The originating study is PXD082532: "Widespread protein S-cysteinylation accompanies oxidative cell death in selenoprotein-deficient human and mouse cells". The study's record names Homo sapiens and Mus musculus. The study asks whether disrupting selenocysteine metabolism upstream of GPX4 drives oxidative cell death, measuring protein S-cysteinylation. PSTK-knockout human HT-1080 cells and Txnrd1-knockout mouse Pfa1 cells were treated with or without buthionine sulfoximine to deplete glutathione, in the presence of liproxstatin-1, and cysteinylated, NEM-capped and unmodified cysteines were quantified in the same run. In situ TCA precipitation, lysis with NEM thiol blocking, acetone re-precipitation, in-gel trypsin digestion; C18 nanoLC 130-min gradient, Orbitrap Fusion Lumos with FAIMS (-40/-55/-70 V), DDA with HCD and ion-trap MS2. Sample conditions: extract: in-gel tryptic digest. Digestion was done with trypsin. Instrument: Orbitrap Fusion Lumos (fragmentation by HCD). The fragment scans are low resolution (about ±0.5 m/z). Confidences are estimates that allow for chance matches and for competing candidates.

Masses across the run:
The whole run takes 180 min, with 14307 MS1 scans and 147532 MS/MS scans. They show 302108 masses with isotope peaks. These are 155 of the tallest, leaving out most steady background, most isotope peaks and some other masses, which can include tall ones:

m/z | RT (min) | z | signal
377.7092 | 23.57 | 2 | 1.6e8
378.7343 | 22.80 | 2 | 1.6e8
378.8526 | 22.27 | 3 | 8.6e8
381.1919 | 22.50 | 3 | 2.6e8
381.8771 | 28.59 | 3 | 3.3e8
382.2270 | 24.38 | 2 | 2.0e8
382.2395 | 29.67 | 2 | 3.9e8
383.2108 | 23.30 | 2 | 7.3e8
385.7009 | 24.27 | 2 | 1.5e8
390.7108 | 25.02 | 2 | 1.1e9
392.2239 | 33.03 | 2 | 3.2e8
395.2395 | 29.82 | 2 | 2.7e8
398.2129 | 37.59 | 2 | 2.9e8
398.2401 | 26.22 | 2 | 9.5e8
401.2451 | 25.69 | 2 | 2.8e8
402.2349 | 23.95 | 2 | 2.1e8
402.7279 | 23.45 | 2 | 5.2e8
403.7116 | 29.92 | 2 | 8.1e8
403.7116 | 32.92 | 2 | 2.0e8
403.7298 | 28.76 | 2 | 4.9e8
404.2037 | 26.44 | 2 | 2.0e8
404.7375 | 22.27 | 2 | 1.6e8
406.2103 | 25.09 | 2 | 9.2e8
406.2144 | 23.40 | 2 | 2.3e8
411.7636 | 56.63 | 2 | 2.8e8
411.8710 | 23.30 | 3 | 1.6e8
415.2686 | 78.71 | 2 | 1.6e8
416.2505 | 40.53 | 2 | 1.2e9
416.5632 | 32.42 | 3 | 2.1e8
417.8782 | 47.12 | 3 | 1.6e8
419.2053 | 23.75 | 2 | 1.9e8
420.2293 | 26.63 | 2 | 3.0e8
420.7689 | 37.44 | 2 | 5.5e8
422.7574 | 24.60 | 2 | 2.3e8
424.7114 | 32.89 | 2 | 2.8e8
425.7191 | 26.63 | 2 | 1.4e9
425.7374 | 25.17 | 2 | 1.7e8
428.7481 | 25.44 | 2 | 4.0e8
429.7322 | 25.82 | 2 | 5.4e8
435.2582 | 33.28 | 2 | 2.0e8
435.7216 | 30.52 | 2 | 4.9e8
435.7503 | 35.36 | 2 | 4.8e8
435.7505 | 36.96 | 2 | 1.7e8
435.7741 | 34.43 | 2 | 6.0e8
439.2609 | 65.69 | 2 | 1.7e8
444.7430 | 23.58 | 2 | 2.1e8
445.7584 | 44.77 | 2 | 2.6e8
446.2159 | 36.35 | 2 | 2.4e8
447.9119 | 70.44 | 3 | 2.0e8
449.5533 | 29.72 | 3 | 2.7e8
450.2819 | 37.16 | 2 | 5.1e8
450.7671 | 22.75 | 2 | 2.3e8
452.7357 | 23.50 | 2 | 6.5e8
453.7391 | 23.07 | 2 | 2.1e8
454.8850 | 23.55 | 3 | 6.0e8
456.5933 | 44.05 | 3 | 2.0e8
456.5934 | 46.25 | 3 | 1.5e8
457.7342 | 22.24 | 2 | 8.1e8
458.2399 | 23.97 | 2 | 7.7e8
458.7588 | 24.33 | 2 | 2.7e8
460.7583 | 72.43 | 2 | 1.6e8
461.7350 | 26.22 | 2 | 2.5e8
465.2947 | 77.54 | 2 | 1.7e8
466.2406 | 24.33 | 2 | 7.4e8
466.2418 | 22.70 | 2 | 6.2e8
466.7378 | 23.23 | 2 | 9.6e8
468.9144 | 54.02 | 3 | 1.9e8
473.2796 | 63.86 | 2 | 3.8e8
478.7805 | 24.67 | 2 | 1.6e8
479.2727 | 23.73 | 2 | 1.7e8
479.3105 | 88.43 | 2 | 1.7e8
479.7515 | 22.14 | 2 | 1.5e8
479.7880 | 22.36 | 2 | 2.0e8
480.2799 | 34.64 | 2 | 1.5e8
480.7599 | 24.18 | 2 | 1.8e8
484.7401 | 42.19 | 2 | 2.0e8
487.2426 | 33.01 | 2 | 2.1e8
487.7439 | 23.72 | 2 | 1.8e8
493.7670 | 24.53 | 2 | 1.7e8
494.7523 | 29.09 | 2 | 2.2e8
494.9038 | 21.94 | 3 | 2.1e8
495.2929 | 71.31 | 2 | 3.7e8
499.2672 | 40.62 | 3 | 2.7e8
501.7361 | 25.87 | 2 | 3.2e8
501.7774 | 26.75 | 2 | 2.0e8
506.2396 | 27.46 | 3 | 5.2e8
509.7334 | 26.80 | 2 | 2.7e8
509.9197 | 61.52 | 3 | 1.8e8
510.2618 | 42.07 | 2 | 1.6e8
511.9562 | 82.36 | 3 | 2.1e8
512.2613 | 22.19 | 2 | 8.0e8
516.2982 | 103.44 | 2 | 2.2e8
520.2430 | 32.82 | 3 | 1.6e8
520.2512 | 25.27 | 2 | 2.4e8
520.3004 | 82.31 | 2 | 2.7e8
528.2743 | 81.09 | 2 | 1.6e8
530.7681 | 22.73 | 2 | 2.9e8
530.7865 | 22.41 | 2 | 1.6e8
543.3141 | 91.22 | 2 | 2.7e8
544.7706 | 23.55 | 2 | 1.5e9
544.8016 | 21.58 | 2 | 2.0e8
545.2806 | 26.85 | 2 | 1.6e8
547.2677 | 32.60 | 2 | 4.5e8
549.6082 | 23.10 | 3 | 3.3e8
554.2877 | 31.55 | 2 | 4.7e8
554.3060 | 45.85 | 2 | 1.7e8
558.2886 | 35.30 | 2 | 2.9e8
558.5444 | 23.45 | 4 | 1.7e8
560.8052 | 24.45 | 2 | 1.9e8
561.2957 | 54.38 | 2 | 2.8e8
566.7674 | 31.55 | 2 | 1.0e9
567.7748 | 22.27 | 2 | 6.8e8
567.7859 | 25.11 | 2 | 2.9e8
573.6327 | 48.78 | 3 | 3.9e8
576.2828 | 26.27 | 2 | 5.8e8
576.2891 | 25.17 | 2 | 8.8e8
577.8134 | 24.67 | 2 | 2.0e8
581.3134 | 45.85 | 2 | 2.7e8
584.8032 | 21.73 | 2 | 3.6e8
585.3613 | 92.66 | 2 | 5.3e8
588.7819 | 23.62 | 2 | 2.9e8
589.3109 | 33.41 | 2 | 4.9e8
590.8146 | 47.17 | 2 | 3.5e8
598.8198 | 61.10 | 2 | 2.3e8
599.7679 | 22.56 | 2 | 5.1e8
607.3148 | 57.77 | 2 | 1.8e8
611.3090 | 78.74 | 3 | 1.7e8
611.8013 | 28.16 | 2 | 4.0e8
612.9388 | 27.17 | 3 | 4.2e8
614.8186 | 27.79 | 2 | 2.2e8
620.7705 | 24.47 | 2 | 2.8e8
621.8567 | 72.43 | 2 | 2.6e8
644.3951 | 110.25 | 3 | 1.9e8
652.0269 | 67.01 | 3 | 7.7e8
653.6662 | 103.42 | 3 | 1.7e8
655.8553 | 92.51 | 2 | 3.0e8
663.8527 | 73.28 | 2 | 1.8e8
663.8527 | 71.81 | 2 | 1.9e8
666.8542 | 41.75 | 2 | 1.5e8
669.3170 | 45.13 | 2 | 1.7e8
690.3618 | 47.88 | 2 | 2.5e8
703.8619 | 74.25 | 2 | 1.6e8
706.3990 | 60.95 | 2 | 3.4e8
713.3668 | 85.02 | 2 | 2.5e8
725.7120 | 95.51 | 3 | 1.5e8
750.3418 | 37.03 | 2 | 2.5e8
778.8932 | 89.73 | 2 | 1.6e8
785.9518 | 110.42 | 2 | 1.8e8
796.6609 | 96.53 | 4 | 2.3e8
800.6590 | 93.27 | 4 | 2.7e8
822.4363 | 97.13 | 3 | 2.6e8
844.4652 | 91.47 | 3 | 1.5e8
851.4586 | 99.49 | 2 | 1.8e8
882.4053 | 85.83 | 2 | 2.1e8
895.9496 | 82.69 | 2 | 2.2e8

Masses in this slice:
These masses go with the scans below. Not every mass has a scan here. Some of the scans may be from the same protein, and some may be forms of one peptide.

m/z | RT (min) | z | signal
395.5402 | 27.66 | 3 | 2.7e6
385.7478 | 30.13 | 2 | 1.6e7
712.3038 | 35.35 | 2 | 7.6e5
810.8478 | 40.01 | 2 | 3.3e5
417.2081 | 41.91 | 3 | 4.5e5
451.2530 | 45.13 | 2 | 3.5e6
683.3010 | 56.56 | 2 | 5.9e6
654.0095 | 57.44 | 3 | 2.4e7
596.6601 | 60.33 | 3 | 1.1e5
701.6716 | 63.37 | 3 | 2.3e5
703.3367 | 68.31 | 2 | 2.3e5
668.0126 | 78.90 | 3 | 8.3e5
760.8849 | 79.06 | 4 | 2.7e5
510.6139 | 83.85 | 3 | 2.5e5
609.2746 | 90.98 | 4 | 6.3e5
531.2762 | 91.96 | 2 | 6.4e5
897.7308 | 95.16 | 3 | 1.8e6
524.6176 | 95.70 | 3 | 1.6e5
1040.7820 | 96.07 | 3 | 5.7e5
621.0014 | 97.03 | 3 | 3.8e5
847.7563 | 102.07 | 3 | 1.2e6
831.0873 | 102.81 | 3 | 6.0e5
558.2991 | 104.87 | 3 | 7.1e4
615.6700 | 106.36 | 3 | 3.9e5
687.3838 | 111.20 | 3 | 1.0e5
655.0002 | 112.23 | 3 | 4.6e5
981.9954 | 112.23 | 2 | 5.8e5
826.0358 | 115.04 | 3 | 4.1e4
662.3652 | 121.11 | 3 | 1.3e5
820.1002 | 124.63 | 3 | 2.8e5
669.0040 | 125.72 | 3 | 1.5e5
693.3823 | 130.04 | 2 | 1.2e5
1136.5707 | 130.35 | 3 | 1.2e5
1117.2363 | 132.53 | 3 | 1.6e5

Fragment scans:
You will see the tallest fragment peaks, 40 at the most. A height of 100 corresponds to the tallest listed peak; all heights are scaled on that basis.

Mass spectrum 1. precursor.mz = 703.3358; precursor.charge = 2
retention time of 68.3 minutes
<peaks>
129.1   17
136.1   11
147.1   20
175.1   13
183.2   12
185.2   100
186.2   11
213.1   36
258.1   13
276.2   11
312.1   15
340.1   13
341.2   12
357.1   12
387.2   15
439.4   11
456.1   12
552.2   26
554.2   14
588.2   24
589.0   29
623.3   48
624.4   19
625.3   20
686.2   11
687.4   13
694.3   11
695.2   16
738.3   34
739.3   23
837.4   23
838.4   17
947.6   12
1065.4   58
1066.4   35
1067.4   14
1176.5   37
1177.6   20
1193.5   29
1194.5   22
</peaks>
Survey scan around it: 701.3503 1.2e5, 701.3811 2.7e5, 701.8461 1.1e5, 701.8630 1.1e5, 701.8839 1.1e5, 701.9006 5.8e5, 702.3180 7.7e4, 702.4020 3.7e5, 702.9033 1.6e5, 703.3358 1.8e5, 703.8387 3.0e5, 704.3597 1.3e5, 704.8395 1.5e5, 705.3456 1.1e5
Best candidate: LVQC(nem)VDAFEEK, 0.99
From: Myosin light chain kinase, smooth muscle (MYLK, Q15746, Homo sapiens)
Peak labels: y1-H2O (129.1), y1 (147.1), a2 (185.2), b2 (213.1), y2-H2O (258.1), y2 (276.2), y5++ (312.1), b3 (341.2), y3-H2O (387.2), b4-NH3 or y4 (552.2), y9-H2O++ (588.2), y5 (623.3), y5 M+1 (624.4), precursor-H2O++ (694.3), y6 (738.3), y7 (837.4), y8 (1065.4), y8 M+1 (1066.4), y9-NH3 (1176.5), y9-NH3 M+1 (1177.6), y9 (1193.5), y9 M+1 (1194.5)

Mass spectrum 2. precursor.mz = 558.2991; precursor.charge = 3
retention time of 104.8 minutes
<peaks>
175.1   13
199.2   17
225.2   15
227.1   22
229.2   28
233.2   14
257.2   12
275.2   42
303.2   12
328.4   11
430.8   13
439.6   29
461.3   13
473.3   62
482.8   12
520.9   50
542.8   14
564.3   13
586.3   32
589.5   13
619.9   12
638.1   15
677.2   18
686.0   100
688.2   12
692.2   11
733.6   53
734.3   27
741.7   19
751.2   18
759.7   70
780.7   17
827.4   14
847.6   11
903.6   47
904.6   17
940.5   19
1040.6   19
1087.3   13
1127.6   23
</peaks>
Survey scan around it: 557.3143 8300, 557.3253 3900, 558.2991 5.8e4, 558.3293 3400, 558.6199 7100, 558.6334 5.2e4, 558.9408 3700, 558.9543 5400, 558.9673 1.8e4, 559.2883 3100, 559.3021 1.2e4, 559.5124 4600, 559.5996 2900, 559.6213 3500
Best candidate: (ac)-LFNESHGIFLGLQR, 0.80
From: Nuclear pore complex protein Nup85 (NUP85, Q9BW27, Homo sapiens), if the peptide is right
Peak labels: y1 (175.1), a2 (275.2), y2 or b2 (303.2), y4 (473.3), y9++ (520.9), y10++ (564.3), y5 (586.3), y11-H2O++ (619.9), y12++ or b12++ (686.0), y6 (733.6), y13++ (759.7), b7 (827.4), y8 (903.6), y8 M+1 (904.6), b8 (940.5), y9 (1040.6), y10 (1127.6)

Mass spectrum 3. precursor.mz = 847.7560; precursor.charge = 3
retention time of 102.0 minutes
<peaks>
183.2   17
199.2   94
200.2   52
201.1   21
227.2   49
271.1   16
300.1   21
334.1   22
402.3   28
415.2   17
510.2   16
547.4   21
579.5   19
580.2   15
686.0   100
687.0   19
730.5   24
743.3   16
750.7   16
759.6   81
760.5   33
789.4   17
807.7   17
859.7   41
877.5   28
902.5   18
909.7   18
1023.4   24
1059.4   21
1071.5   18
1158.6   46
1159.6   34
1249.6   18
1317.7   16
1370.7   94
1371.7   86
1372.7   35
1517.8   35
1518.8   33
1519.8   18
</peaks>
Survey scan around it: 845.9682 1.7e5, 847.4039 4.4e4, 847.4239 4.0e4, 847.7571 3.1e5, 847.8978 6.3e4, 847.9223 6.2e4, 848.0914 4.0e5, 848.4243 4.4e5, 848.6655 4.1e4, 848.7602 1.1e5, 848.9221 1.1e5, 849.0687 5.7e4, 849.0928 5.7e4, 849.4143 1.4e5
Best candidate: LIAQAC(nem)VSIFPDSGHFNVDNIR, 0.90
From: T-complex protein 1 subunit theta (CCT8, P50990, Homo sapiens)
Peak labels: a2 (199.2), b2 (227.2), y2-NH3 (271.1), y3 (402.3), y12++ (686.0), y6 (730.5), y13++ (759.6), y15++ (859.7), y7 (877.5), y17++ (1023.4), y9 (1071.5), y10 (1158.6), y10 M+1 (1159.6), y12 (1370.7), y12 M+1 (1371.7), y13 (1517.8), y13 M+1 (1518.8)

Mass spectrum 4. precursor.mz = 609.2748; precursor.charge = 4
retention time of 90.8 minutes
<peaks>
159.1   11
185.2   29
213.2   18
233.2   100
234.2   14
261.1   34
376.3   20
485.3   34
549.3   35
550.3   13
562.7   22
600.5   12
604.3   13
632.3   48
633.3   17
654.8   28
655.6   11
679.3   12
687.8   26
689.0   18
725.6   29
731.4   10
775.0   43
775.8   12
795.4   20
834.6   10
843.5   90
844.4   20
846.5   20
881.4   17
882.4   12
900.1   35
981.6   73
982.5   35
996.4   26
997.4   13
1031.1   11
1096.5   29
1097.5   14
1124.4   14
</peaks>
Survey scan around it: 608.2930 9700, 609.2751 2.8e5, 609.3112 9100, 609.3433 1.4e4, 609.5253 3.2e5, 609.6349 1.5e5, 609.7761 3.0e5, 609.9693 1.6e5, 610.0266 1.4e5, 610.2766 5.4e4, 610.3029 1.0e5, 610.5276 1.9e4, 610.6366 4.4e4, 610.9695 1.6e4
Best candidate: FLLVYLHGDDHQDSDEFC(nem)R, 0.99
From: FAS-associated factor 2 (FAF2, Q96CS3, Homo sapiens)
Peak labels: a2 (233.2), b2 (261.1), y13+++ or y8++ (562.7), y14+++ (600.5), y15+++ (654.8), y4 (679.3), y16+++ (687.8), y17+++ (725.6), b6-H2O (731.4), y12++ (775.0), y13-H2O++ (834.6), y13++ (843.5), y6 (881.4), y6 M+1 (882.4), y14++ (900.1), y15++ (981.6), y7 (996.4), y7 M+1 (997.4), y16++ (1031.1), y8 (1124.4)

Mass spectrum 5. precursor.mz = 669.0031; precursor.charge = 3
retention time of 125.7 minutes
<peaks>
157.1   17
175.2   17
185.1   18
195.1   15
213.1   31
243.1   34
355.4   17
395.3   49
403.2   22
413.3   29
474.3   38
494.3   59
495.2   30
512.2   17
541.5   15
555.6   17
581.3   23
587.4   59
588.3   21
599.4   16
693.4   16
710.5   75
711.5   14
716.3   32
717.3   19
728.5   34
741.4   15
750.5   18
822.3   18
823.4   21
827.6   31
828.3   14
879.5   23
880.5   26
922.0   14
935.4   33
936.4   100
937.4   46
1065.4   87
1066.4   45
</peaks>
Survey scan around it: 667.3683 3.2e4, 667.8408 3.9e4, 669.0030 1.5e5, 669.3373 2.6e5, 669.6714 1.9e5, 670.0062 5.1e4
Best candidate: (ac)-IGLSVSEVIEGYEIAC(nem)R, 0.85
From: T-complex protein 1 subunit theta (CCT8, P50990, Homo sapiens)
Peak labels: y1-H2O (157.1), y1 (175.2), a2 (185.1), b2-H2O (195.1), b2 (213.1), b4-H2O (395.3), y2 (403.2), b4 (413.3), y3 (474.3), b5 (512.2), y4 (587.4), y4 M+1 (588.3), b6 (599.4), y5 (716.3), y5 M+1 (717.3), b7 (728.5), b8 (827.6), y6 (879.5), y7 (936.4), y7 M+1 (937.4), y8 (1065.4), y8 M+1 (1066.4)

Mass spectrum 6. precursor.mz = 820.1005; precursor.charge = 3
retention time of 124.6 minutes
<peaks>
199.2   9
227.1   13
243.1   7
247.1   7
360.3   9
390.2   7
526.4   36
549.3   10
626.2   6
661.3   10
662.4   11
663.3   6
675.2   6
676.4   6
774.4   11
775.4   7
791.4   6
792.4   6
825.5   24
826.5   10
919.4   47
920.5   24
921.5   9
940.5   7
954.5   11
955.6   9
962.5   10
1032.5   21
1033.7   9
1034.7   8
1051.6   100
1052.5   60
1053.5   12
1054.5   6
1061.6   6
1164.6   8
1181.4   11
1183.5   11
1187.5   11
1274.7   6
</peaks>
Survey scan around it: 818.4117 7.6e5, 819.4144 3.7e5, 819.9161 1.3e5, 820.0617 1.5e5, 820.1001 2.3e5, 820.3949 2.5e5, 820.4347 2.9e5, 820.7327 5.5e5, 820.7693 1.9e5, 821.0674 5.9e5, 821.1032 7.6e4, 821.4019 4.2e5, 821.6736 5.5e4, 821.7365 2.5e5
Best candidate: (ac)-QLTEM(ox)LPSILNQLGADSLTSLR, 0.25
From: Transcription factor BTF3 (BTF3, P20290, Homo sapiens), if the peptide is right
Peak labels: b5 (661.3), b6 (774.4), b6 M+1 (775.4), y7 (791.4), b15-H2O++ (825.5), y9 (919.4), y9 M+1 (920.5), b8-H2O (940.5), y10 (1032.5), y10 M+1 (1033.7), y12 (1274.7)

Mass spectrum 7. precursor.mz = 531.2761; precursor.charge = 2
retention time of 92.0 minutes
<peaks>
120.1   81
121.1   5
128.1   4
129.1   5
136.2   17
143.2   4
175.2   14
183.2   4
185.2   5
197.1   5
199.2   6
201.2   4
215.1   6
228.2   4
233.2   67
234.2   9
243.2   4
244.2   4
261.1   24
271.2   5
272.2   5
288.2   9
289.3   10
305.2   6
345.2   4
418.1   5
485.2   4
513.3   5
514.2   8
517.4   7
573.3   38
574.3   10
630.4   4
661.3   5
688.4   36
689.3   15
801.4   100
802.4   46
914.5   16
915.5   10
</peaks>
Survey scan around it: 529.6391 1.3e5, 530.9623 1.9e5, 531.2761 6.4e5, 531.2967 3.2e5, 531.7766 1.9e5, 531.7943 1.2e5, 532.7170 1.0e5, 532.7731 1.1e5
Best candidate: FLLDC(nem)GIR, 0.99
From: Myosin light chain kinase, smooth muscle (MYLK, Q15746, Homo sapiens)
Peak labels: y1 (175.2), a2 (233.2), b2-H2O (243.2), b2 (261.1), y2-NH3 (271.2), y2 (288.2), y3 (345.2), y4 (573.3), y4 M+1 (574.3), y5 (688.4), y5 M+1 (689.3), y6 (801.4), y6 M+1 (802.4), y7 (914.5), y7 M+1 (915.5)

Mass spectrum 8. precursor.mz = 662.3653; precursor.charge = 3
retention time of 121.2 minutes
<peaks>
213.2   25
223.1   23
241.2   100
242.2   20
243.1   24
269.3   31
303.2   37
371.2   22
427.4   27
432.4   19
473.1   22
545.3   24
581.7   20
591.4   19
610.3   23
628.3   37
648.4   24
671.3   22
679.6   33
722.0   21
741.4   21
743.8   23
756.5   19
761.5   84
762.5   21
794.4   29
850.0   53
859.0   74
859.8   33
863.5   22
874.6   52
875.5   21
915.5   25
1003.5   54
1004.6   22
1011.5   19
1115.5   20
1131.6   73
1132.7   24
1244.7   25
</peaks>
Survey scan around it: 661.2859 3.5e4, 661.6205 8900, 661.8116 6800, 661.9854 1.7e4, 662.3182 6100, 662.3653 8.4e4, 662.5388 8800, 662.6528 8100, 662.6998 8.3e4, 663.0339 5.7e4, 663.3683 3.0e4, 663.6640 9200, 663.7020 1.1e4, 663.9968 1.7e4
Best candidate: (ac)-LLETELLQEISEIEKR, 0.85
From: E3 ubiquitin-protein ligase DTX3L (DTX3L, Q8TDB6, Homo sapiens)
Peak labels: a2 (241.2), b2 (269.3), y2 (303.2), y3 (432.4), y4 (545.3), b5-H2O (610.3), b5 (628.3), y11++ (679.6), b6 (741.4), y12++ (743.8), y6 (761.5), y6 M+1 (762.5), y13++ (794.4), y14-H2O++ (850.0), y14++ (859.0), y7 (874.6), y7 M+1 (875.5), y15++ (915.5), y8 (1003.5), y8 M+1 (1004.6), y9 (1131.6), y9 M+1 (1132.7), y10 (1244.7)

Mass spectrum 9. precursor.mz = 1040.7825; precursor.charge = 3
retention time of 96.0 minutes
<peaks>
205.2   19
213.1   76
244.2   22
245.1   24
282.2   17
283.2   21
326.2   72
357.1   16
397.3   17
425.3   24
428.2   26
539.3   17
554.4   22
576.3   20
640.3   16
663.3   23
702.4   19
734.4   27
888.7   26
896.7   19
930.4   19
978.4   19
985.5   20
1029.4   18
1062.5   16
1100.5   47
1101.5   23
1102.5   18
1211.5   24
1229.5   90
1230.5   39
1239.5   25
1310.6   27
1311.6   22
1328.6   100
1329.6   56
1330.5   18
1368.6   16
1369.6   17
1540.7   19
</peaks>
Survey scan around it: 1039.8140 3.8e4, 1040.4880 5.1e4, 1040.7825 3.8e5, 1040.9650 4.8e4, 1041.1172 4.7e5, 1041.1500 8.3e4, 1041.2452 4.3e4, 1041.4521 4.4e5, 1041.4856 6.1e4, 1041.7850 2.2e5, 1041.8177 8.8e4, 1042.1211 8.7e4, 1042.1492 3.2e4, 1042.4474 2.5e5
Best candidate: APLATGEDDDDEVPDLVENFDEASKNEAN(deam), 0.85 or APLATGEDDDDEVPDLVENFDEASKN(deam)EAN, 0.10
From: Transcription factor BTF3 (BTF3, P20290, Homo sapiens)
Peak labels for the first candidate: y2 (205.2), b3 (282.2), y5 (576.3), b7 (640.3), y6 (663.3), y7 (734.4), y9 (978.4), b10 (985.5), b11 (1100.5), b11 M+1 (1101.5), b12-H2O (1211.5), b12 or b23++ (1229.5), y11 (1239.5), b13-H2O (1310.6), b13-H2O M+1 (1311.6), b13 (1328.6), b13 M+1 (1329.6), y12 (1368.6), y12 M+1 (1369.6), b15 (1540.7)

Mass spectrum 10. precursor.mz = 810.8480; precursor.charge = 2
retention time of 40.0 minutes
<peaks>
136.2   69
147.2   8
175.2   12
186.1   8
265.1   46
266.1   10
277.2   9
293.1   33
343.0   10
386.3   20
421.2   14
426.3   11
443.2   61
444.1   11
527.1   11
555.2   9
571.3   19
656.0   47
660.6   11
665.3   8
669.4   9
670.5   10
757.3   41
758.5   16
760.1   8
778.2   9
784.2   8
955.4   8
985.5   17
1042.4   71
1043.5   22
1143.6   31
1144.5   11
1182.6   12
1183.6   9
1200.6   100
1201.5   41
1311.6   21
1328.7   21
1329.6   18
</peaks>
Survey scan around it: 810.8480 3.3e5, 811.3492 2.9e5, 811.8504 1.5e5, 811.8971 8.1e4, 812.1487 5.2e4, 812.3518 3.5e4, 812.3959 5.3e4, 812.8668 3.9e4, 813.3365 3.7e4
Best candidate: YEQGTGC(nem)WQGPNR, 0.99
From: Glucosidase 2 subunit beta (PRKCSH, P14314, Homo sapiens)
Peak labels: y1 (175.2), a2 (265.1), b2 (293.1), y3 (386.3), b3 (421.2), y4-NH3 (426.3), y4 (443.2), y4 M+1 (444.1), y5 (571.3), y11-H2O++ (656.0), y11++ (665.3), y6 (757.3), y6 M+1 (758.5), y7 (985.5), y8 (1042.4), y8 M+1 (1043.5), y9 (1143.6), y9 M+1 (1144.5), y10-H2O (1182.6), y10 (1200.6), y10 M+1 (1201.5), y11-NH3 (1311.6), y11 (1328.7), y11 M+1 (1329.6)

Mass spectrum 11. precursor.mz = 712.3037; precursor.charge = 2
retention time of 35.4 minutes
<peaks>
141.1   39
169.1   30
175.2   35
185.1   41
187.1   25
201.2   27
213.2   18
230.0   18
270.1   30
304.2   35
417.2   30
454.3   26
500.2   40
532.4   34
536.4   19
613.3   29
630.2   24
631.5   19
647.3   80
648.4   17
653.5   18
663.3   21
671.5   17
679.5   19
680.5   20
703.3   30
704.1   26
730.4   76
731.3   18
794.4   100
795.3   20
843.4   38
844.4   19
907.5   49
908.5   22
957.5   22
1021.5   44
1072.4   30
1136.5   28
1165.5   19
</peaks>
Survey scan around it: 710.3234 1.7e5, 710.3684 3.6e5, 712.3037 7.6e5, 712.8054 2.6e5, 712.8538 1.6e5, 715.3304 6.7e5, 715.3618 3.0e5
Best candidate: (ac)-GSTDNLM(ox)DDIER, 0.60
From: T-complex protein 1 subunit theta (CCT8, P50990, Homo sapiens), if the peptide is right
Peak labels: b2-H2O (169.1), y1 (175.2), b2 (187.1), b3-H2O (270.1), y2 (304.2), y3 (417.2), y7++ (454.3), b5-NH3 (500.2), y4 (532.4), b6-NH3 (613.3), y5 (647.3), y5 M+1 (648.4), precursor-H2O++ (703.3), y6 (794.4), y6 M+1 (795.3), y7 (907.5), y7 M+1 (908.5), y8 (1021.5), y9 (1136.5)

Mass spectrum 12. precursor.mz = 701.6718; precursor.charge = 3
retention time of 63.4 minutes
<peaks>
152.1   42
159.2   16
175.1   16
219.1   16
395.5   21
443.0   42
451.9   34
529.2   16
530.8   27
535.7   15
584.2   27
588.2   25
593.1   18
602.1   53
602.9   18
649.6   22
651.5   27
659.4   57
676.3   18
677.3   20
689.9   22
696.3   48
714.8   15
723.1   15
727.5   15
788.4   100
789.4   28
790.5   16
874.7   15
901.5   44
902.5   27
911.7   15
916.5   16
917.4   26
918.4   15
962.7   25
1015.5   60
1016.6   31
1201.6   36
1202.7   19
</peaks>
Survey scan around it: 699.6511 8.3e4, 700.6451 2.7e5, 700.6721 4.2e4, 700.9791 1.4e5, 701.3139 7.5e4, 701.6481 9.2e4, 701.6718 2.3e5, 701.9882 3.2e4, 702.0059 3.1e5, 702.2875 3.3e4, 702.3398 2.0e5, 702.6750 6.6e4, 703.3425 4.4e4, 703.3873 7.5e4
Best candidate: (ac)-HTLEQHNWNIEAAVQDR, 0.40
From: FAS-associated factor 2 (FAF2, Q96CS3, Homo sapiens), if the peptide is right
Peak labels: a1 (152.1), immonium W (159.2), y1 (175.1), b8-H2O++ (535.7), y5 (588.2), b9++ (602.1), y6 (659.4), b11++ (723.1), y7 or b6 (788.4), y8 (901.5), y16++ (962.7), y9 (1015.5), y9 M+1 (1016.6), y10 (1201.6)

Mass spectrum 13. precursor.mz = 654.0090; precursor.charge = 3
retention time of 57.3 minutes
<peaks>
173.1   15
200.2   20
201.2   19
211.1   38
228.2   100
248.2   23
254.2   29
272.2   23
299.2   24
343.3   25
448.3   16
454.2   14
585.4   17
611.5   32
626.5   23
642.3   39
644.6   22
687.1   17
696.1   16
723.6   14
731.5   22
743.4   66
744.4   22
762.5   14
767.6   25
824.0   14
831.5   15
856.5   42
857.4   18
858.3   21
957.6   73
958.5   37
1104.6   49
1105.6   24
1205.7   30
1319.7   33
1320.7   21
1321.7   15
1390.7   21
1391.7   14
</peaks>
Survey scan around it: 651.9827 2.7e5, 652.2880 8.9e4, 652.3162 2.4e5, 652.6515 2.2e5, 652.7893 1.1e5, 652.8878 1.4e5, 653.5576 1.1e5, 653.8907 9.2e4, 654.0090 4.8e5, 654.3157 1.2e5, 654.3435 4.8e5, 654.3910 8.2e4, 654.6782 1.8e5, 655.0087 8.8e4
Best candidate: VQASLAANTFTITGHAETK, 0.99
From: Transcription factor BTF3 (BTF3, P20290, Homo sapiens)
Peak labels: a2 (200.2), b2-NH3 (211.1), b2 (228.2), y2 (248.2), b3 (299.2), y4 (448.3), y5 (585.4), y6 (642.3), y13++ (696.1), y14++ (731.5), y7 (743.4), y7 M+1 (744.4), y16++ (831.5), y8 or b9 (856.5), y9 (957.6), y9 M+1 (958.5), y10 or b11 (1104.6), y11 (1205.7), y12 (1319.7), y12 M+1 (1320.7), y13 (1390.7), y13 M+1 (1391.7)

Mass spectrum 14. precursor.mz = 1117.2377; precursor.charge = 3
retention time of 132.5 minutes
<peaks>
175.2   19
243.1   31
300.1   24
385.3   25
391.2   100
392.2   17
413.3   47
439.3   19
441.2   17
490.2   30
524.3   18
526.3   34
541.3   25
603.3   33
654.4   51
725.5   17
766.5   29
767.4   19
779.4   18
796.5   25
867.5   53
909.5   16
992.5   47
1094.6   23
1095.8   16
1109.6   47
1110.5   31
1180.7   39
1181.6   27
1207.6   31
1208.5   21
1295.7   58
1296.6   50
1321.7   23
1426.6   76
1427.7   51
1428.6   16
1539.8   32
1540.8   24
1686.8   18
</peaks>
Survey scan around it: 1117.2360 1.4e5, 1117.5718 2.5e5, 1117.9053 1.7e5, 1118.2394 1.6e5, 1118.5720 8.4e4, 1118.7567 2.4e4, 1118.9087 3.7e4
Best candidate: LEGLIQPDDLINQLTFIMDANQTYLVSER, 0.99
From: FAS-associated factor 2 (FAF2, Q96CS3, Homo sapiens)
Peak labels: y1 (175.2), b2 (243.1), b3 (300.1), a4 (385.3), y3 (391.2), y3 M+1 (392.2), b4 (413.3), y4 (490.2), b5 (526.3), y5 (603.3), b6 (654.4), b13++ (725.5), y6 (766.5), y6 M+1 (767.4), y7 (867.5), b10 (1094.6), b10 M+1 (1095.8), y9 (1109.6), y9 M+1 (1110.5), y10 (1180.7), y10 M+1 (1181.6), b11 (1207.6), b11 M+1 (1208.5), y11 (1295.7), y11 M+1 (1296.6), b12 (1321.7), y12 (1426.6), y12 M+1 (1427.7), y13 (1539.8), y13 M+1 (1540.8), y14 (1686.8)

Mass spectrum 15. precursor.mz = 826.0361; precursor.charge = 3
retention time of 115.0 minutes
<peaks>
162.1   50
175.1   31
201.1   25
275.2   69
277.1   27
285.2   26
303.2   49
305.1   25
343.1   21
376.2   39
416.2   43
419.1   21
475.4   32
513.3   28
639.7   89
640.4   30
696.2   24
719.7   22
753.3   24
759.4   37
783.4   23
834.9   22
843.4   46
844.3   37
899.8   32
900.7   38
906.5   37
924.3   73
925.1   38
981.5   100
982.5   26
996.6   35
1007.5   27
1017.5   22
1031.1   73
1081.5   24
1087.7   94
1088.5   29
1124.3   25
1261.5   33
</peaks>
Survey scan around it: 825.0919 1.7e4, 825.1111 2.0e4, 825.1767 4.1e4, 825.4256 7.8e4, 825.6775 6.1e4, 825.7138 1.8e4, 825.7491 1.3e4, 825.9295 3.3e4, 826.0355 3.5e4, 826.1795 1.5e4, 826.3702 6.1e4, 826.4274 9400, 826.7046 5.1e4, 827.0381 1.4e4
Against scan 4, this peptide measures about 42.02 Da heavier. The peaks in common include that scan's y8, y13++, y15++ and y16++. Moved by the same mass: scan 4's b2 to 303.2.
Best candidate: (ac)-FLLVYLHGDDHQDSDEFC(nem)R, 0.85
From: FAS-associated factor 2 (FAF2, Q96CS3, Homo sapiens)
Peak labels: a1 (162.1), y1 (175.1), a2 (275.2), b2-H2O (285.2), b2 (303.2), b3 (416.2), y13++ (843.4), y14++ or b15++ (899.8), y15++ (981.5), y16++ (1031.1), y17++ (1087.7), y8 (1124.3), y9 (1261.5)

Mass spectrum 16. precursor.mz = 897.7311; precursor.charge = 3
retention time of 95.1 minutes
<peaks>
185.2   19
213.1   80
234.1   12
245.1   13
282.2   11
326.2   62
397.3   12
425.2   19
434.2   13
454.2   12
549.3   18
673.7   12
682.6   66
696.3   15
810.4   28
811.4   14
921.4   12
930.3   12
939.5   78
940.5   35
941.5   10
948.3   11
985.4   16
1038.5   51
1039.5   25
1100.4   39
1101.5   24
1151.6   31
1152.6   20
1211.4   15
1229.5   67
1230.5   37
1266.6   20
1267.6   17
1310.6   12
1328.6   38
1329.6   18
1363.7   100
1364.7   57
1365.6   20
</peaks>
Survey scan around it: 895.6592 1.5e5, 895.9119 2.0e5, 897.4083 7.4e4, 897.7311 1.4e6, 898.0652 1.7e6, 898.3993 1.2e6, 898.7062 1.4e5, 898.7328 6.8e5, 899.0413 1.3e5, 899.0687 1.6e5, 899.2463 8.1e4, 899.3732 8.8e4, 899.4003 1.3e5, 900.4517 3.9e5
Against scan 9, the neutral mass is about 429.15 Da lighter. Shared peaks include that scan's b3, b10, b11 and b13. Moved by the same mass: that scan's y6 to 234.1 (y2 here), y9 to 549.3 (y5 here), y11 to 810.4 (y7 here), y12 to 939.5 (y8 here).
Best candidate: APLATGEDDDDEVPDLVENFDEASK, 0.99
From: Transcription factor BTF3 (BTF3, P20290, Homo sapiens)
Peak labels: y2 (234.1), b3 (282.2), y4 (434.2), b5 (454.2), y5 (549.3), y12++ (682.6), y6 (696.3), y7 (810.4), y7 M+1 (811.4), y8-H2O (921.4), y8 (939.5), y8 M+1 (940.5), b10 (985.4), y9 (1038.5), y9 M+1 (1039.5), b11 (1100.4), b11 M+1 (1101.5), y10 (1151.6), y10 M+1 (1152.6), b12-H2O (1211.4), b12 or b23++ (1229.5), y11 (1266.6), y11 M+1 (1267.6), y24++ or b13-H2O (1310.6), b13 (1328.6), b13 M+1 (1329.6), y12 (1363.7), y12 M+1 (1364.7)

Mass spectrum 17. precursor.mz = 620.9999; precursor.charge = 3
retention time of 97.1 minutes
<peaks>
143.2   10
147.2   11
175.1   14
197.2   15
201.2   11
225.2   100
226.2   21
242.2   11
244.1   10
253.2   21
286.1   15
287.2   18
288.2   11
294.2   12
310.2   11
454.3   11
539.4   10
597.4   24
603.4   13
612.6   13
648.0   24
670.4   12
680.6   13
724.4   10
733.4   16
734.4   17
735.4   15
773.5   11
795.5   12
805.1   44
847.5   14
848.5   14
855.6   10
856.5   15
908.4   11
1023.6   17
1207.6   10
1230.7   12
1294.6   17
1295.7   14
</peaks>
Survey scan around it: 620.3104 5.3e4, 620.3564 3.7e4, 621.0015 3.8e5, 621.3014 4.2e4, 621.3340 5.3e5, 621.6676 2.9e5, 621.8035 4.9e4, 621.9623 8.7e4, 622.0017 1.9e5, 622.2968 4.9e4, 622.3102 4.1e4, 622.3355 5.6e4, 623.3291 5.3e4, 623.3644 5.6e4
Best candidate: (+26)-ILGSGISSSSVLHGM(ox)VFK, 0.80
From: T-complex protein 1 subunit theta (CCT8, P50990, Homo sapiens), if the peptide is right
Peak labels: y1 (147.2), y3++ (197.2), a2 (225.2), b2 (253.2), y2 (294.2), b3 (310.2), b5 (454.3), a6 (539.4), y5 (597.4), y12++ (648.0), y6 (734.4), y16++ (805.1), y7 (847.5), y11 (1207.6), y12 (1294.6), y12 M+1 (1295.7)

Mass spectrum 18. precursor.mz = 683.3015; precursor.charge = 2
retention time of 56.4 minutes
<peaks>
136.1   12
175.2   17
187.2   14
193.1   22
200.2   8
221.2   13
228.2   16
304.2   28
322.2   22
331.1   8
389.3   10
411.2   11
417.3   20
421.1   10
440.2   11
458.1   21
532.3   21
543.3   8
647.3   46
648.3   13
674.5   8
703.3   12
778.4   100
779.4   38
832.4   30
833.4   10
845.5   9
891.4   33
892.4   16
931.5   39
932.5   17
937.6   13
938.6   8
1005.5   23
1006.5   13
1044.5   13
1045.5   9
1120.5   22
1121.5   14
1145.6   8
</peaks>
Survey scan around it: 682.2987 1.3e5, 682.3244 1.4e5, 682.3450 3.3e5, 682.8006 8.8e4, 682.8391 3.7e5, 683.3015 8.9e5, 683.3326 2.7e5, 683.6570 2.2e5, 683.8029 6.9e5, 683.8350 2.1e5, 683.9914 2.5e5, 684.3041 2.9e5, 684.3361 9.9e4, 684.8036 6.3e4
Best candidate: GSTDNLMDDIER, 0.99
From: T-complex protein 1 subunit theta (CCT8, P50990, Homo sapiens)
Peak labels: y1 (175.2), b3-H2O (228.2), y2 (304.2), y3 (417.3), b5-NH3 (458.1), y4 (532.3), y5 (647.3), y5 M+1 (648.3), precursor-H2O++ (674.5), y6 (778.4), y6 M+1 (779.4), y7 (891.4), y7 M+1 (892.4), y8 (1005.5), y8 M+1 (1006.5), b10-H2O (1044.5), b10-H2O M+1 (1045.5), y9 (1120.5), y9 M+1 (1121.5)

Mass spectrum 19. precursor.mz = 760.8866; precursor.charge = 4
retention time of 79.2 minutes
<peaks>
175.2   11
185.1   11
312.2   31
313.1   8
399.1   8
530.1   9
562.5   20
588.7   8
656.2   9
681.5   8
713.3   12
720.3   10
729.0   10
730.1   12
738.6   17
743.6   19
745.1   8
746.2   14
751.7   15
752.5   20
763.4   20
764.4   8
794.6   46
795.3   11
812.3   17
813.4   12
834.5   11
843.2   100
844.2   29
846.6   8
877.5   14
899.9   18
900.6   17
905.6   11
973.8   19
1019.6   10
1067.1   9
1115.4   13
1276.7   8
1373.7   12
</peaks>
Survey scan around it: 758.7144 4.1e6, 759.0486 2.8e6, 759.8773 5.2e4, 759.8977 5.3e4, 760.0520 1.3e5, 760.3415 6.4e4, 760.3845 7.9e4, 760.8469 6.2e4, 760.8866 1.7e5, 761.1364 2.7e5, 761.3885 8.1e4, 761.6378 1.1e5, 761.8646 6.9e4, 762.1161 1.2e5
Best candidate: (ac)-LNEQEGVPSVFNPPPSRPLQVNTADHR, 0.35
From: FAS-associated factor 2 (FAF2, Q96CS3, Homo sapiens), if the peptide is right
Peak labels: y1 (175.2), y2 (312.2), b3 (399.1), y14+++ (530.1), y15+++ (562.5), b5 (656.2), y6 or b6 (713.3), y13++ (746.2), y14++ (794.6), b7-NH3 or y7-NH3 (795.3), b7 or y7 (812.3), y15++ (843.2), y16++ (899.9), y17++ (973.8), y20++ or b20++ (1115.4)

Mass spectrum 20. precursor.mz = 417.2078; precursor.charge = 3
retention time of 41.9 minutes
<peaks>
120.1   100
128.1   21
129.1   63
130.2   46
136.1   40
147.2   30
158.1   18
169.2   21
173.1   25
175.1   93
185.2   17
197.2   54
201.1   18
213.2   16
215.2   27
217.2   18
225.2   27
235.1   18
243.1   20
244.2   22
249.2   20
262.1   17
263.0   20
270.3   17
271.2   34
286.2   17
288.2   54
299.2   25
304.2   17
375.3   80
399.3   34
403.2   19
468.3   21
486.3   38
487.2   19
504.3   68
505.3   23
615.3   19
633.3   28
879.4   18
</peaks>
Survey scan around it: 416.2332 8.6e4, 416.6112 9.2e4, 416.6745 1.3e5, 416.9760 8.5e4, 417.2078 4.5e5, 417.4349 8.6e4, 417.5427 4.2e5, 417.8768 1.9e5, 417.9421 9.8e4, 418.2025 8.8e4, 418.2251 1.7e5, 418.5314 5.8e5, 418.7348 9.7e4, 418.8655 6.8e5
Best candidate: (ac)-SLKDMEESIR, 0.90
From: Glucosidase 2 subunit beta (PRKCSH, P14314, Homo sapiens)
Peak labels: y1-NH3 (158.1), y1 (175.1), a2 (215.2), b2-H2O (225.2), b2 (243.1), y2-H2O (270.3), y2-NH3 (271.2), y2 (288.2), y3 (375.3), b4-H2O (468.3), b4 (486.3), y4 (504.3), y4 M+1 (505.3), y5-H2O (615.3), y5 (633.3), y7 (879.4)

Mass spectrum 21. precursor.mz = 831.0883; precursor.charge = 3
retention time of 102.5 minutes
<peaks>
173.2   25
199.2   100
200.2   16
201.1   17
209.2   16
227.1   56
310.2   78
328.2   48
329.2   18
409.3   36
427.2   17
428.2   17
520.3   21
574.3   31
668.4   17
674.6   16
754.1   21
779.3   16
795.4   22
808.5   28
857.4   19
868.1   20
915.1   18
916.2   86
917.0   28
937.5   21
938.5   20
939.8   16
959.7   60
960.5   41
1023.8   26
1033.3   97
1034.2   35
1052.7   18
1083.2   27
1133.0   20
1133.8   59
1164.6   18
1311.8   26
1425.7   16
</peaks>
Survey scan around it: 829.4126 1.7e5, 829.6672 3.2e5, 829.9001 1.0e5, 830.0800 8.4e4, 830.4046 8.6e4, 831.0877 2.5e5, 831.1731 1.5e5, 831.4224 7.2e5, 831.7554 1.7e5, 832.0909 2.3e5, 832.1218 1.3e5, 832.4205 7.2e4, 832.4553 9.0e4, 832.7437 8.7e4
Best candidate: (ac)-AITVFSPDGHLFQVEYAQEAVK, 0.90
From: Proteasome subunit alpha type-7 (PSMA7, O14818, Homo sapiens) (or a close relative)
Peak labels: a2 (199.2), b2-H2O (209.2), b2 (227.1), b3-H2O (310.2), b3 (328.2), b4-H2O (409.3), b4 (427.2), y5 or b5 (574.3), y7 (808.5), b16-H2O++ (915.1), y16++ (916.2), y8 (937.5), y17++ or b17++ (959.7), b18++ (1023.8), y18++ (1033.3), y20++ (1133.0), y10 (1164.6), y11 (1311.8)

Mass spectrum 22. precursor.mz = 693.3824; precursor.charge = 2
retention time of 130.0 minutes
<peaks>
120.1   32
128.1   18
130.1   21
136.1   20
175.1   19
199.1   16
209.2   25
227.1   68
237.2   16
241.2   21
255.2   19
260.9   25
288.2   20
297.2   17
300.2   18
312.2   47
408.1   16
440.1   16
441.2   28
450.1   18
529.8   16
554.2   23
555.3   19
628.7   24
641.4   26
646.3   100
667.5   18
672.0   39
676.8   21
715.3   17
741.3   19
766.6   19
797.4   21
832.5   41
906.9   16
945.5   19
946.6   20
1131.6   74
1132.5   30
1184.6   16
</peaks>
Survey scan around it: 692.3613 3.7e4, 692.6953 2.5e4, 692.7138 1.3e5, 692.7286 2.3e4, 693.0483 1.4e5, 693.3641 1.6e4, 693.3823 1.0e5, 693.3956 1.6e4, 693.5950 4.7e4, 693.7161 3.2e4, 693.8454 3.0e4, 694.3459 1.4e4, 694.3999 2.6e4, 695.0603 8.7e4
Best candidate: (ac)-VLGELWPLFGGR, 0.85
From: ATP-binding cassette sub-family D member 3 (ABCD3, P28288, Homo sapiens)
Peak labels: immonium F (120.1), y1 (175.1), a2 (227.1), b2-H2O (237.2), b2 (255.2), b3 (312.2), b4 (441.2), y6 (646.3), y7 (832.5), y8 (945.5), y10 (1131.6), y10 M+1 (1132.5)

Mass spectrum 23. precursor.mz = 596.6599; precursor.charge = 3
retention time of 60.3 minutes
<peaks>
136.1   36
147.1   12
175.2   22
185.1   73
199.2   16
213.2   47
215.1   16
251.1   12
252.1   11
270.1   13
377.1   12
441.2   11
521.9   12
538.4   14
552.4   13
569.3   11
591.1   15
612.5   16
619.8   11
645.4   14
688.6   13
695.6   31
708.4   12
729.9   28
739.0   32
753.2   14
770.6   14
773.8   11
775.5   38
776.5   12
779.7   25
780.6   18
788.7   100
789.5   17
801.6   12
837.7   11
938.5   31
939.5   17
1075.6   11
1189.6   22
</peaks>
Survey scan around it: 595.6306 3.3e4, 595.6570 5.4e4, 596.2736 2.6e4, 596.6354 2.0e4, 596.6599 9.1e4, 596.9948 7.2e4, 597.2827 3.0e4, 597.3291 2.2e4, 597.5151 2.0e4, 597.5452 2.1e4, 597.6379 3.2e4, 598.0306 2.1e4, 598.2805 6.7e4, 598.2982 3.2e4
Best candidate: LVVSTVNHYSSVVIDR, 0.99
From: Serine/threonine-protein phosphatase 2A regulatory subunit B'' subunit alpha (PPP2R3A, Q06190, Homo sapiens)
Peak labels: immonium Y (136.1), y1 (175.2), a2 (185.1), b2 (213.2), y9++ (538.4), precursor-H2O+++ (591.1), y12++ (695.6), y13-H2O++ (729.9), y13++ (739.0), y7 (775.5), y7 M+1 (776.5), y14-H2O++ (779.7), y14++ (788.7), y8 (938.5), y8 M+1 (939.5), y9 (1075.6), y10 (1189.6)

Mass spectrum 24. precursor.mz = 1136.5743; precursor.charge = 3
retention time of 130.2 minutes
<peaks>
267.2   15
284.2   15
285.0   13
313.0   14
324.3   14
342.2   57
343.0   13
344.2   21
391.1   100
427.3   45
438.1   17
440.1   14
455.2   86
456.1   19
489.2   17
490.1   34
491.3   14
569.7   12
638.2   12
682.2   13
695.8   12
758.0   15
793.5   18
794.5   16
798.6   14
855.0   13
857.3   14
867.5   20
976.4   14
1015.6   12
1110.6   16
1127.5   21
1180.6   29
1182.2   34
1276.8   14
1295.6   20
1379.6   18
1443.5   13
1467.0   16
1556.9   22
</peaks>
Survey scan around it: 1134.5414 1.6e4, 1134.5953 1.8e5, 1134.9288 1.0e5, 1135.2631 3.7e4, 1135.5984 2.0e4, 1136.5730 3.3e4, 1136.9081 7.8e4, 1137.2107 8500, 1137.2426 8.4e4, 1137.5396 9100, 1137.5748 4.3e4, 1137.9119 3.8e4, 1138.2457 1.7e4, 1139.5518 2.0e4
Best candidate: (ac)-LEGLIQPDDLINQLTFIM(ox)DANQTYLVSER, 0.40
From: FAS-associated factor 2 (FAF2, Q96CS3, Homo sapiens), if the peptide is right
Peak labels: b2-H2O (267.2), b3-H2O (324.3), b3 (342.2), y3 (391.1), a4 (427.3), b4 (455.2), b4 M+1 (456.1), y4 (490.1), y4 M+1 (491.3), b7 (793.5), y7 (867.5), y19-H2O++ (1127.5), y10 (1180.6), y11 (1295.6)

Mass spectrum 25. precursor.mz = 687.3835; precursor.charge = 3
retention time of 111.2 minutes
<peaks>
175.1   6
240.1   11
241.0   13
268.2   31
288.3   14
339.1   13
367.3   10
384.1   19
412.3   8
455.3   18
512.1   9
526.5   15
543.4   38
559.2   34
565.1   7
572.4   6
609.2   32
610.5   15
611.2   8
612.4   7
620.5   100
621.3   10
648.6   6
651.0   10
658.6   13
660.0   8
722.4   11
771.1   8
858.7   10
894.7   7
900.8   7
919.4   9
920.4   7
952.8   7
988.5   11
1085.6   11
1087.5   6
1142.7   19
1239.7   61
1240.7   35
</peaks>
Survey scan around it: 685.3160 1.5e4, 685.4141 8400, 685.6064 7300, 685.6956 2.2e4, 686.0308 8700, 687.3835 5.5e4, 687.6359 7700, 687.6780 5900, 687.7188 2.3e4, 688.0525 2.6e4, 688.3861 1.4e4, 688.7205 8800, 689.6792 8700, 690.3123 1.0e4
Best candidate: (ac)-LLDAPGIVPGPNSEVGTILR, 0.85
From: Guanine nucleotide-binding protein-like 3-like protein (GNL3L, Q9NVN8, Homo sapiens)
Peak labels: y1 (175.1), a2 (241.0), y2 (288.3), b3 (384.1), b4 (455.3), y10++ (543.4), y5 (559.2), b6 (609.2), y12-H2O++ (611.2), y12++ (620.5), y6 (658.6), b7 (722.4), b16-H2O++ (771.1), y9 (988.5), y10 (1085.6), y11 (1142.7), y12 (1239.7), y12 M+1 (1240.7)

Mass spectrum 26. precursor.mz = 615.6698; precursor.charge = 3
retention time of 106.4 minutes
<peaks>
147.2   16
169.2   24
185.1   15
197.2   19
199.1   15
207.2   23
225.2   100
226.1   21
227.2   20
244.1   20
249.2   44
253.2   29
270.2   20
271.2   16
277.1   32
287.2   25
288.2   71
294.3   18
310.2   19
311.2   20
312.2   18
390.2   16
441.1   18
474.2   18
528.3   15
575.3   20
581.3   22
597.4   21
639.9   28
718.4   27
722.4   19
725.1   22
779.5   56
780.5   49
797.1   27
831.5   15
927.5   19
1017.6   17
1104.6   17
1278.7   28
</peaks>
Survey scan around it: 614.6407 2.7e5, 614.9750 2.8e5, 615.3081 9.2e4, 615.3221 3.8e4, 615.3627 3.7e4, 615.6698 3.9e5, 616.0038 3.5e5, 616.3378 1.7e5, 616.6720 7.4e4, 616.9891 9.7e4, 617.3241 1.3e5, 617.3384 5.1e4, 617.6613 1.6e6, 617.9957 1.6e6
Best candidate: (+26)-ILGSGISSSSVLHGMVFK, 0.85
From: T-complex protein 1 subunit theta (CCT8, P50990, Homo sapiens)
Peak labels: y1 (147.2), y3++ (197.2), b4++ (199.1), a2 (225.2), b2 (253.2), y2 (294.3), b3 (310.2), y5 (581.3), y12++ (639.9), y6 (718.4), y14++ (725.1), y16++ (797.1), y7 (831.5), y9 (1017.6), y10 (1104.6), y12 (1278.7)

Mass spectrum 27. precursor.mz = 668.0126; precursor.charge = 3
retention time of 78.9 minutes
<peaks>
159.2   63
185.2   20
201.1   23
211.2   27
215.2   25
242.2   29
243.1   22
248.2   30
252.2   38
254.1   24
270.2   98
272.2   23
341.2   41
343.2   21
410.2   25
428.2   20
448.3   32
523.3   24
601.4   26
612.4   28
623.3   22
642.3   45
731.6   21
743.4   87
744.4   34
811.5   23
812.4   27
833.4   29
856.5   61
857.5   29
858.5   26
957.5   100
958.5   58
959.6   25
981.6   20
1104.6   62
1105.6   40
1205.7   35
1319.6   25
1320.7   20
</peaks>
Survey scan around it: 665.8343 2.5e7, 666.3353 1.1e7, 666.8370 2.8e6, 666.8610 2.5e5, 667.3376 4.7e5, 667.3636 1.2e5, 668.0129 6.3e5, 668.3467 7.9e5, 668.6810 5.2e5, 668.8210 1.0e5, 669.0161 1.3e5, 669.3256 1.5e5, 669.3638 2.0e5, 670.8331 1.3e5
Relative to scan 13, this peptide measures about 42.01 Da heavier. Recurring here: that scan's y2, y4, y6, y7, y9, y11, y12 and y14++. Moved by the same mass: that scan's b2 to 270.2, b3 to 341.2.
Best candidate: (ac)-VQASLAANTFTITGHAETK, 0.90
From: Transcription factor BTF3 (BTF3, P20290, Homo sapiens)
Peak labels: a2 (242.2), y2 (248.2), b2-H2O (252.2), b2 (270.2), b3 (341.2), b4-H2O (410.2), b4 (428.2), y4 (448.3), b5-H2O or b10++ (523.3), b6 (612.4), y6 (642.3), y14++ (731.6), y7 (743.4), y7 M+1 (744.4), y8 (856.5), y8 M+1 (857.5), y9 (957.5), y9 M+1 (958.5), y10 (1104.6), y10 M+1 (1105.6), y11 (1205.7), y12 (1319.6), y12 M+1 (1320.7)

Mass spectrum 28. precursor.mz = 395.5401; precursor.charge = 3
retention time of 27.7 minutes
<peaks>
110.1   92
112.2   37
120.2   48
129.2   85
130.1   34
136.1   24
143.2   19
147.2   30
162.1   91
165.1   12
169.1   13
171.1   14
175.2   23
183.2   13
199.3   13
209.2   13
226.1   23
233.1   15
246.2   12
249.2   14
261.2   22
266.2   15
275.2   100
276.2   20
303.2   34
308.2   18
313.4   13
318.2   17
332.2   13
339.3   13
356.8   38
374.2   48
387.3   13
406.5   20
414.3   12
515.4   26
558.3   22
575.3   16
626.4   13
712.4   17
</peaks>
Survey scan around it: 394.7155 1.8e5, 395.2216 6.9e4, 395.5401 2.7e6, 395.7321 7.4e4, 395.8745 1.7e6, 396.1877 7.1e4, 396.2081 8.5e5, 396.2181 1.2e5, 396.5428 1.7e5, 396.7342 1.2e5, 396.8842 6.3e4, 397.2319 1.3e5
Best candidate: (+26)-LYAVHQEGNK, 0.90
From: T-complex protein 1 subunit theta (CCT8, P50990, Homo sapiens)
Peak labels: immonium H (110.1), a1 (112.2), y1-H2O (129.2), immonium Y (136.1), y1 (147.2), y2 (261.2), a2 (275.2), b2 (303.2), y3 (318.2), y6++ (356.8), b3 (374.2), y7++ (406.5), y5-NH3 (558.3), y5 (575.3), y6 (712.4)

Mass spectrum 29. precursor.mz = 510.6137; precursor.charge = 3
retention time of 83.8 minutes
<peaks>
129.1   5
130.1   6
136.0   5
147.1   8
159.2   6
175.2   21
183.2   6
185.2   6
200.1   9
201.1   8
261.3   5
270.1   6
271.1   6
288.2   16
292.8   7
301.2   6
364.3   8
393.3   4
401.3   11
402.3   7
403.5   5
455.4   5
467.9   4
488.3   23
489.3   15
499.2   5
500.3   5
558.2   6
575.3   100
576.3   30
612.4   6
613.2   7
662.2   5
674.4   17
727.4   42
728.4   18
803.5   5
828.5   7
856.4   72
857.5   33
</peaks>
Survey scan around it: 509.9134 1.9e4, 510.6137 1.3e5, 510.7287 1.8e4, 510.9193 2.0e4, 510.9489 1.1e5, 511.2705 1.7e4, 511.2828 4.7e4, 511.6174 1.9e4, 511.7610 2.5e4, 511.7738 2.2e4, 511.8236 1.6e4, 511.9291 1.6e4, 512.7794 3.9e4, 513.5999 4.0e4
Best candidate: NLRDIDEVSSLLR, 0.99
From: T-complex protein 1 subunit theta (CCT8, P50990, Homo sapiens)
Peak labels: y1 (175.2), a2 (200.1), y2-H2O (270.1), y2 (288.2), b6++ (364.3), y7-H2O++ (393.3), y3 (401.3), y4 (488.3), b4 (499.2), y5 (575.3), y5 M+1 (576.3), b5 (612.4), y6 (674.4), b6 (727.4), b6 M+1 (728.4), y7 (803.5), b7 (856.4), b7 M+1 (857.5)

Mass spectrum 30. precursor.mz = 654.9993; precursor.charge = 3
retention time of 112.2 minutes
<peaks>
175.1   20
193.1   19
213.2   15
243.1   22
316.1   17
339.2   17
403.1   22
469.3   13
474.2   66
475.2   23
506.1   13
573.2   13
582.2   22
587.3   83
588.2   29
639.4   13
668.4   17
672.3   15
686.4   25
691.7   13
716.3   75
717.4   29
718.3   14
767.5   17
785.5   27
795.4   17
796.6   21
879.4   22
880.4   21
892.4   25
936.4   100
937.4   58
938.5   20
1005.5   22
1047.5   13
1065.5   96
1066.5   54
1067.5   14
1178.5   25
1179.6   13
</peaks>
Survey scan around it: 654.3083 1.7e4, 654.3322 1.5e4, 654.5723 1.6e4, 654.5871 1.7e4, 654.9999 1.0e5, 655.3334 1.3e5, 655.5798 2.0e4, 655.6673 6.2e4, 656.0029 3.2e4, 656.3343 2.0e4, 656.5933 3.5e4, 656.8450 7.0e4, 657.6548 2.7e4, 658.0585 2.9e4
Relative to scan 5, the neutral mass is about 42.01 Da lighter. The peaks in common include that scan's y1, y2, y3, y4, y5, y6, y7 and y8. Moved by the same mass: scan 5's b7 to 686.4, b8 to 785.5.
Best candidate: IGLSVSEVIEGYEIAC(nem)R, 0.99
From: T-complex protein 1 subunit theta (CCT8, P50990, Homo sapiens)
Peak labels: y1 (175.1), y2 (403.1), y3 (474.2), y3 M+1 (475.2), y4 (587.3), y4 M+1 (588.2), y10++ (639.4), b7-H2O (668.4), b7 (686.4), y5 (716.3), y5 M+1 (717.4), b8 (785.5), y6 (879.4), y7 (936.4), y7 M+1 (937.4), y8-H2O (1047.5), y8 (1065.5), y8 M+1 (1066.5), y9 (1178.5), y9 M+1 (1179.6)

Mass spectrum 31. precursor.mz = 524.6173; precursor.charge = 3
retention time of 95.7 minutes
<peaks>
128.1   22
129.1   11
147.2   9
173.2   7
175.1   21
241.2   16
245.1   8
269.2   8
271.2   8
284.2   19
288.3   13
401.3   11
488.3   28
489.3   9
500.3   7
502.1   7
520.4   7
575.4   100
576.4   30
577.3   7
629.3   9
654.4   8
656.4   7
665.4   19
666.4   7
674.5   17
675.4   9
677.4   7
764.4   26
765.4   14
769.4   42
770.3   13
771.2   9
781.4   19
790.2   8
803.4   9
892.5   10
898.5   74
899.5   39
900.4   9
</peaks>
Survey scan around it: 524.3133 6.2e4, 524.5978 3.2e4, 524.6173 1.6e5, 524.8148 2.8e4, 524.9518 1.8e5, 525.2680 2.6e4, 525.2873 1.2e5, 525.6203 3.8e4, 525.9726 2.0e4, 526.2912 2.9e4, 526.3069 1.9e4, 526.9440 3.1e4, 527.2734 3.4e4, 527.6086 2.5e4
Relative to scan 29, the neutral mass is about 42.01 Da heavier. Recurring here: that scan's y1, y2, y3, y4, y5, y6 and y7. Shifted by that mass: scan 29's b5 to 654.4, b6 to 769.4, b7 to 898.5.
Best candidate: (ac)-NLRDIDEVSSLLR, 0.80
From: T-complex protein 1 subunit theta (CCT8, P50990, Homo sapiens), if the peptide is right
Peak labels: y1 (175.1), y2 (288.3), y3 (401.3), y4 (488.3), y4 M+1 (489.3), y5 (575.4), y5 M+1 (576.4), b5 (654.4), y6-H2O (656.4), y6 (674.5), y6 M+1 (675.4), b6 (769.4), b6 M+1 (770.3), y7 (803.4), b7 (898.5), b7 M+1 (899.5)

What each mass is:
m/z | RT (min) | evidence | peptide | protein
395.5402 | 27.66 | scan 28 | (+26)-LYAVHQEGNK | CCT8
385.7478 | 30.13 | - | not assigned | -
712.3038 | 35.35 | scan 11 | (ac)-GSTDNLM(ox)DDIER (uncertain) | CCT8, if the peptide is right
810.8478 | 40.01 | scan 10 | YEQGTGC(nem)WQGPNR | PRKCSH
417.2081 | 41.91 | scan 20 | (ac)-SLKDMEESIR | PRKCSH
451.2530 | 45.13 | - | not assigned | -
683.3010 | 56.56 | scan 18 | GSTDNLMDDIER | CCT8
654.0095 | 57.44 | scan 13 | VQASLAANTFTITGHAETK | BTF3
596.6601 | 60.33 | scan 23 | LVVSTVNHYSSVVIDR | PPP2R3A
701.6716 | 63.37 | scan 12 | (ac)-HTLEQHNWNIEAAVQDR (only a guess) | FAF2, if the peptide is right
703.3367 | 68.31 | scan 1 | LVQC(nem)VDAFEEK | MYLK
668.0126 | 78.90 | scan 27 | (ac)-VQASLAANTFTITGHAETK | BTF3
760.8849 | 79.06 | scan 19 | (ac)-LNEQEGVPSVFNPPPSRPLQVNTADHR (only a guess) | FAF2, if the peptide is right
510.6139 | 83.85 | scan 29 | NLRDIDEVSSLLR | CCT8
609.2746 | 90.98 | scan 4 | FLLVYLHGDDHQDSDEFC(nem)R | FAF2
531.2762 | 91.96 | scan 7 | FLLDC(nem)GIR | MYLK
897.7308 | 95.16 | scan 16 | APLATGEDDDDEVPDLVENFDEASK | BTF3
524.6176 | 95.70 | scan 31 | (ac)-NLRDIDEVSSLLR (uncertain) | CCT8, if the peptide is right
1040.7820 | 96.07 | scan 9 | APLATGEDDDDEVPDLVENFDEASKNEAN(deam) (site uncertain) | BTF3
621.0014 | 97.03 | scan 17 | (+26)-ILGSGISSSSVLHGM(ox)VFK (uncertain) | CCT8, if the peptide is right
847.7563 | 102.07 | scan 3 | LIAQAC(nem)VSIFPDSGHFNVDNIR | CCT8
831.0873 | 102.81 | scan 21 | (ac)-AITVFSPDGHLFQVEYAQEAVK | PSMA7 (or a close relative)
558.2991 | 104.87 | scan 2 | (ac)-LFNESHGIFLGLQR (uncertain) | NUP85, if the peptide is right
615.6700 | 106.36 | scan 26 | (+26)-ILGSGISSSSVLHGMVFK | CCT8
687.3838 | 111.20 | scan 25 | (ac)-LLDAPGIVPGPNSEVGTILR | GNL3L
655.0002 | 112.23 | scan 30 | IGLSVSEVIEGYEIAC(nem)R | CCT8
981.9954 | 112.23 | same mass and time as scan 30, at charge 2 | IGLSVSEVIEGYEIAC(nem)R | CCT8
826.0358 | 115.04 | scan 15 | (ac)-FLLVYLHGDDHQDSDEFC(nem)R | FAF2
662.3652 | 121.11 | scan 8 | (ac)-LLETELLQEISEIEKR | DTX3L
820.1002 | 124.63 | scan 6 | (ac)-QLTEM(ox)LPSILNQLGADSLTSLR (only a guess) | BTF3, if the peptide is right
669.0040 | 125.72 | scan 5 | (ac)-IGLSVSEVIEGYEIAC(nem)R | CCT8
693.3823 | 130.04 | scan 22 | (ac)-VLGELWPLFGGR | ABCD3
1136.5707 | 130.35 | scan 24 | (ac)-LEGLIQPDDLINQLTFIM(ox)DANQTYLVSER (only a guess) | FAF2, if the peptide is right
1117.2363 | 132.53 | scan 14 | LEGLIQPDDLINQLTFIMDANQTYLVSER | FAF2

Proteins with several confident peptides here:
- Scans 1 and 7: 2 peptides of Myosin light chain kinase, smooth muscle (MYLK, Q15746, Homo sapiens). These scans cover residues 79-86 and 1521-1531 of its 1914 residues.
- Scans 3, 5, 18, 26, 28, 29 and 30: 6 peptides of T-complex protein 1 subunit theta (CCT8, P50990, Homo sapiens). These scans cover residues 121-137, 153-165, 182-203, 207-224, 379-390 and 467-476 of its 548 residues. Scans 11, 17 and 31 may belong here too.
- Scans 4, 14 and 15: 2 peptides of FAS-associated factor 2 (FAF2, Q96CS3, Homo sapiens). These scans cover residues 172-190 and 249-277 of its 445 residues. Scans 12, 19 and 24 may belong here too.
- Scans 9, 13, 16 and 27: 3 peptides of Transcription factor BTF3 (BTF3, P20290, Homo sapiens). These scans cover residues 123-141 and 178-206 of its 206 residues. Scan 6 may belong here too.
- Scans 10 and 20: 2 peptides of Glucosidase 2 subunit beta (PRKCSH, P14314, Homo sapiens). These scans cover residues 383-392 and 465-477 of its 528 residues.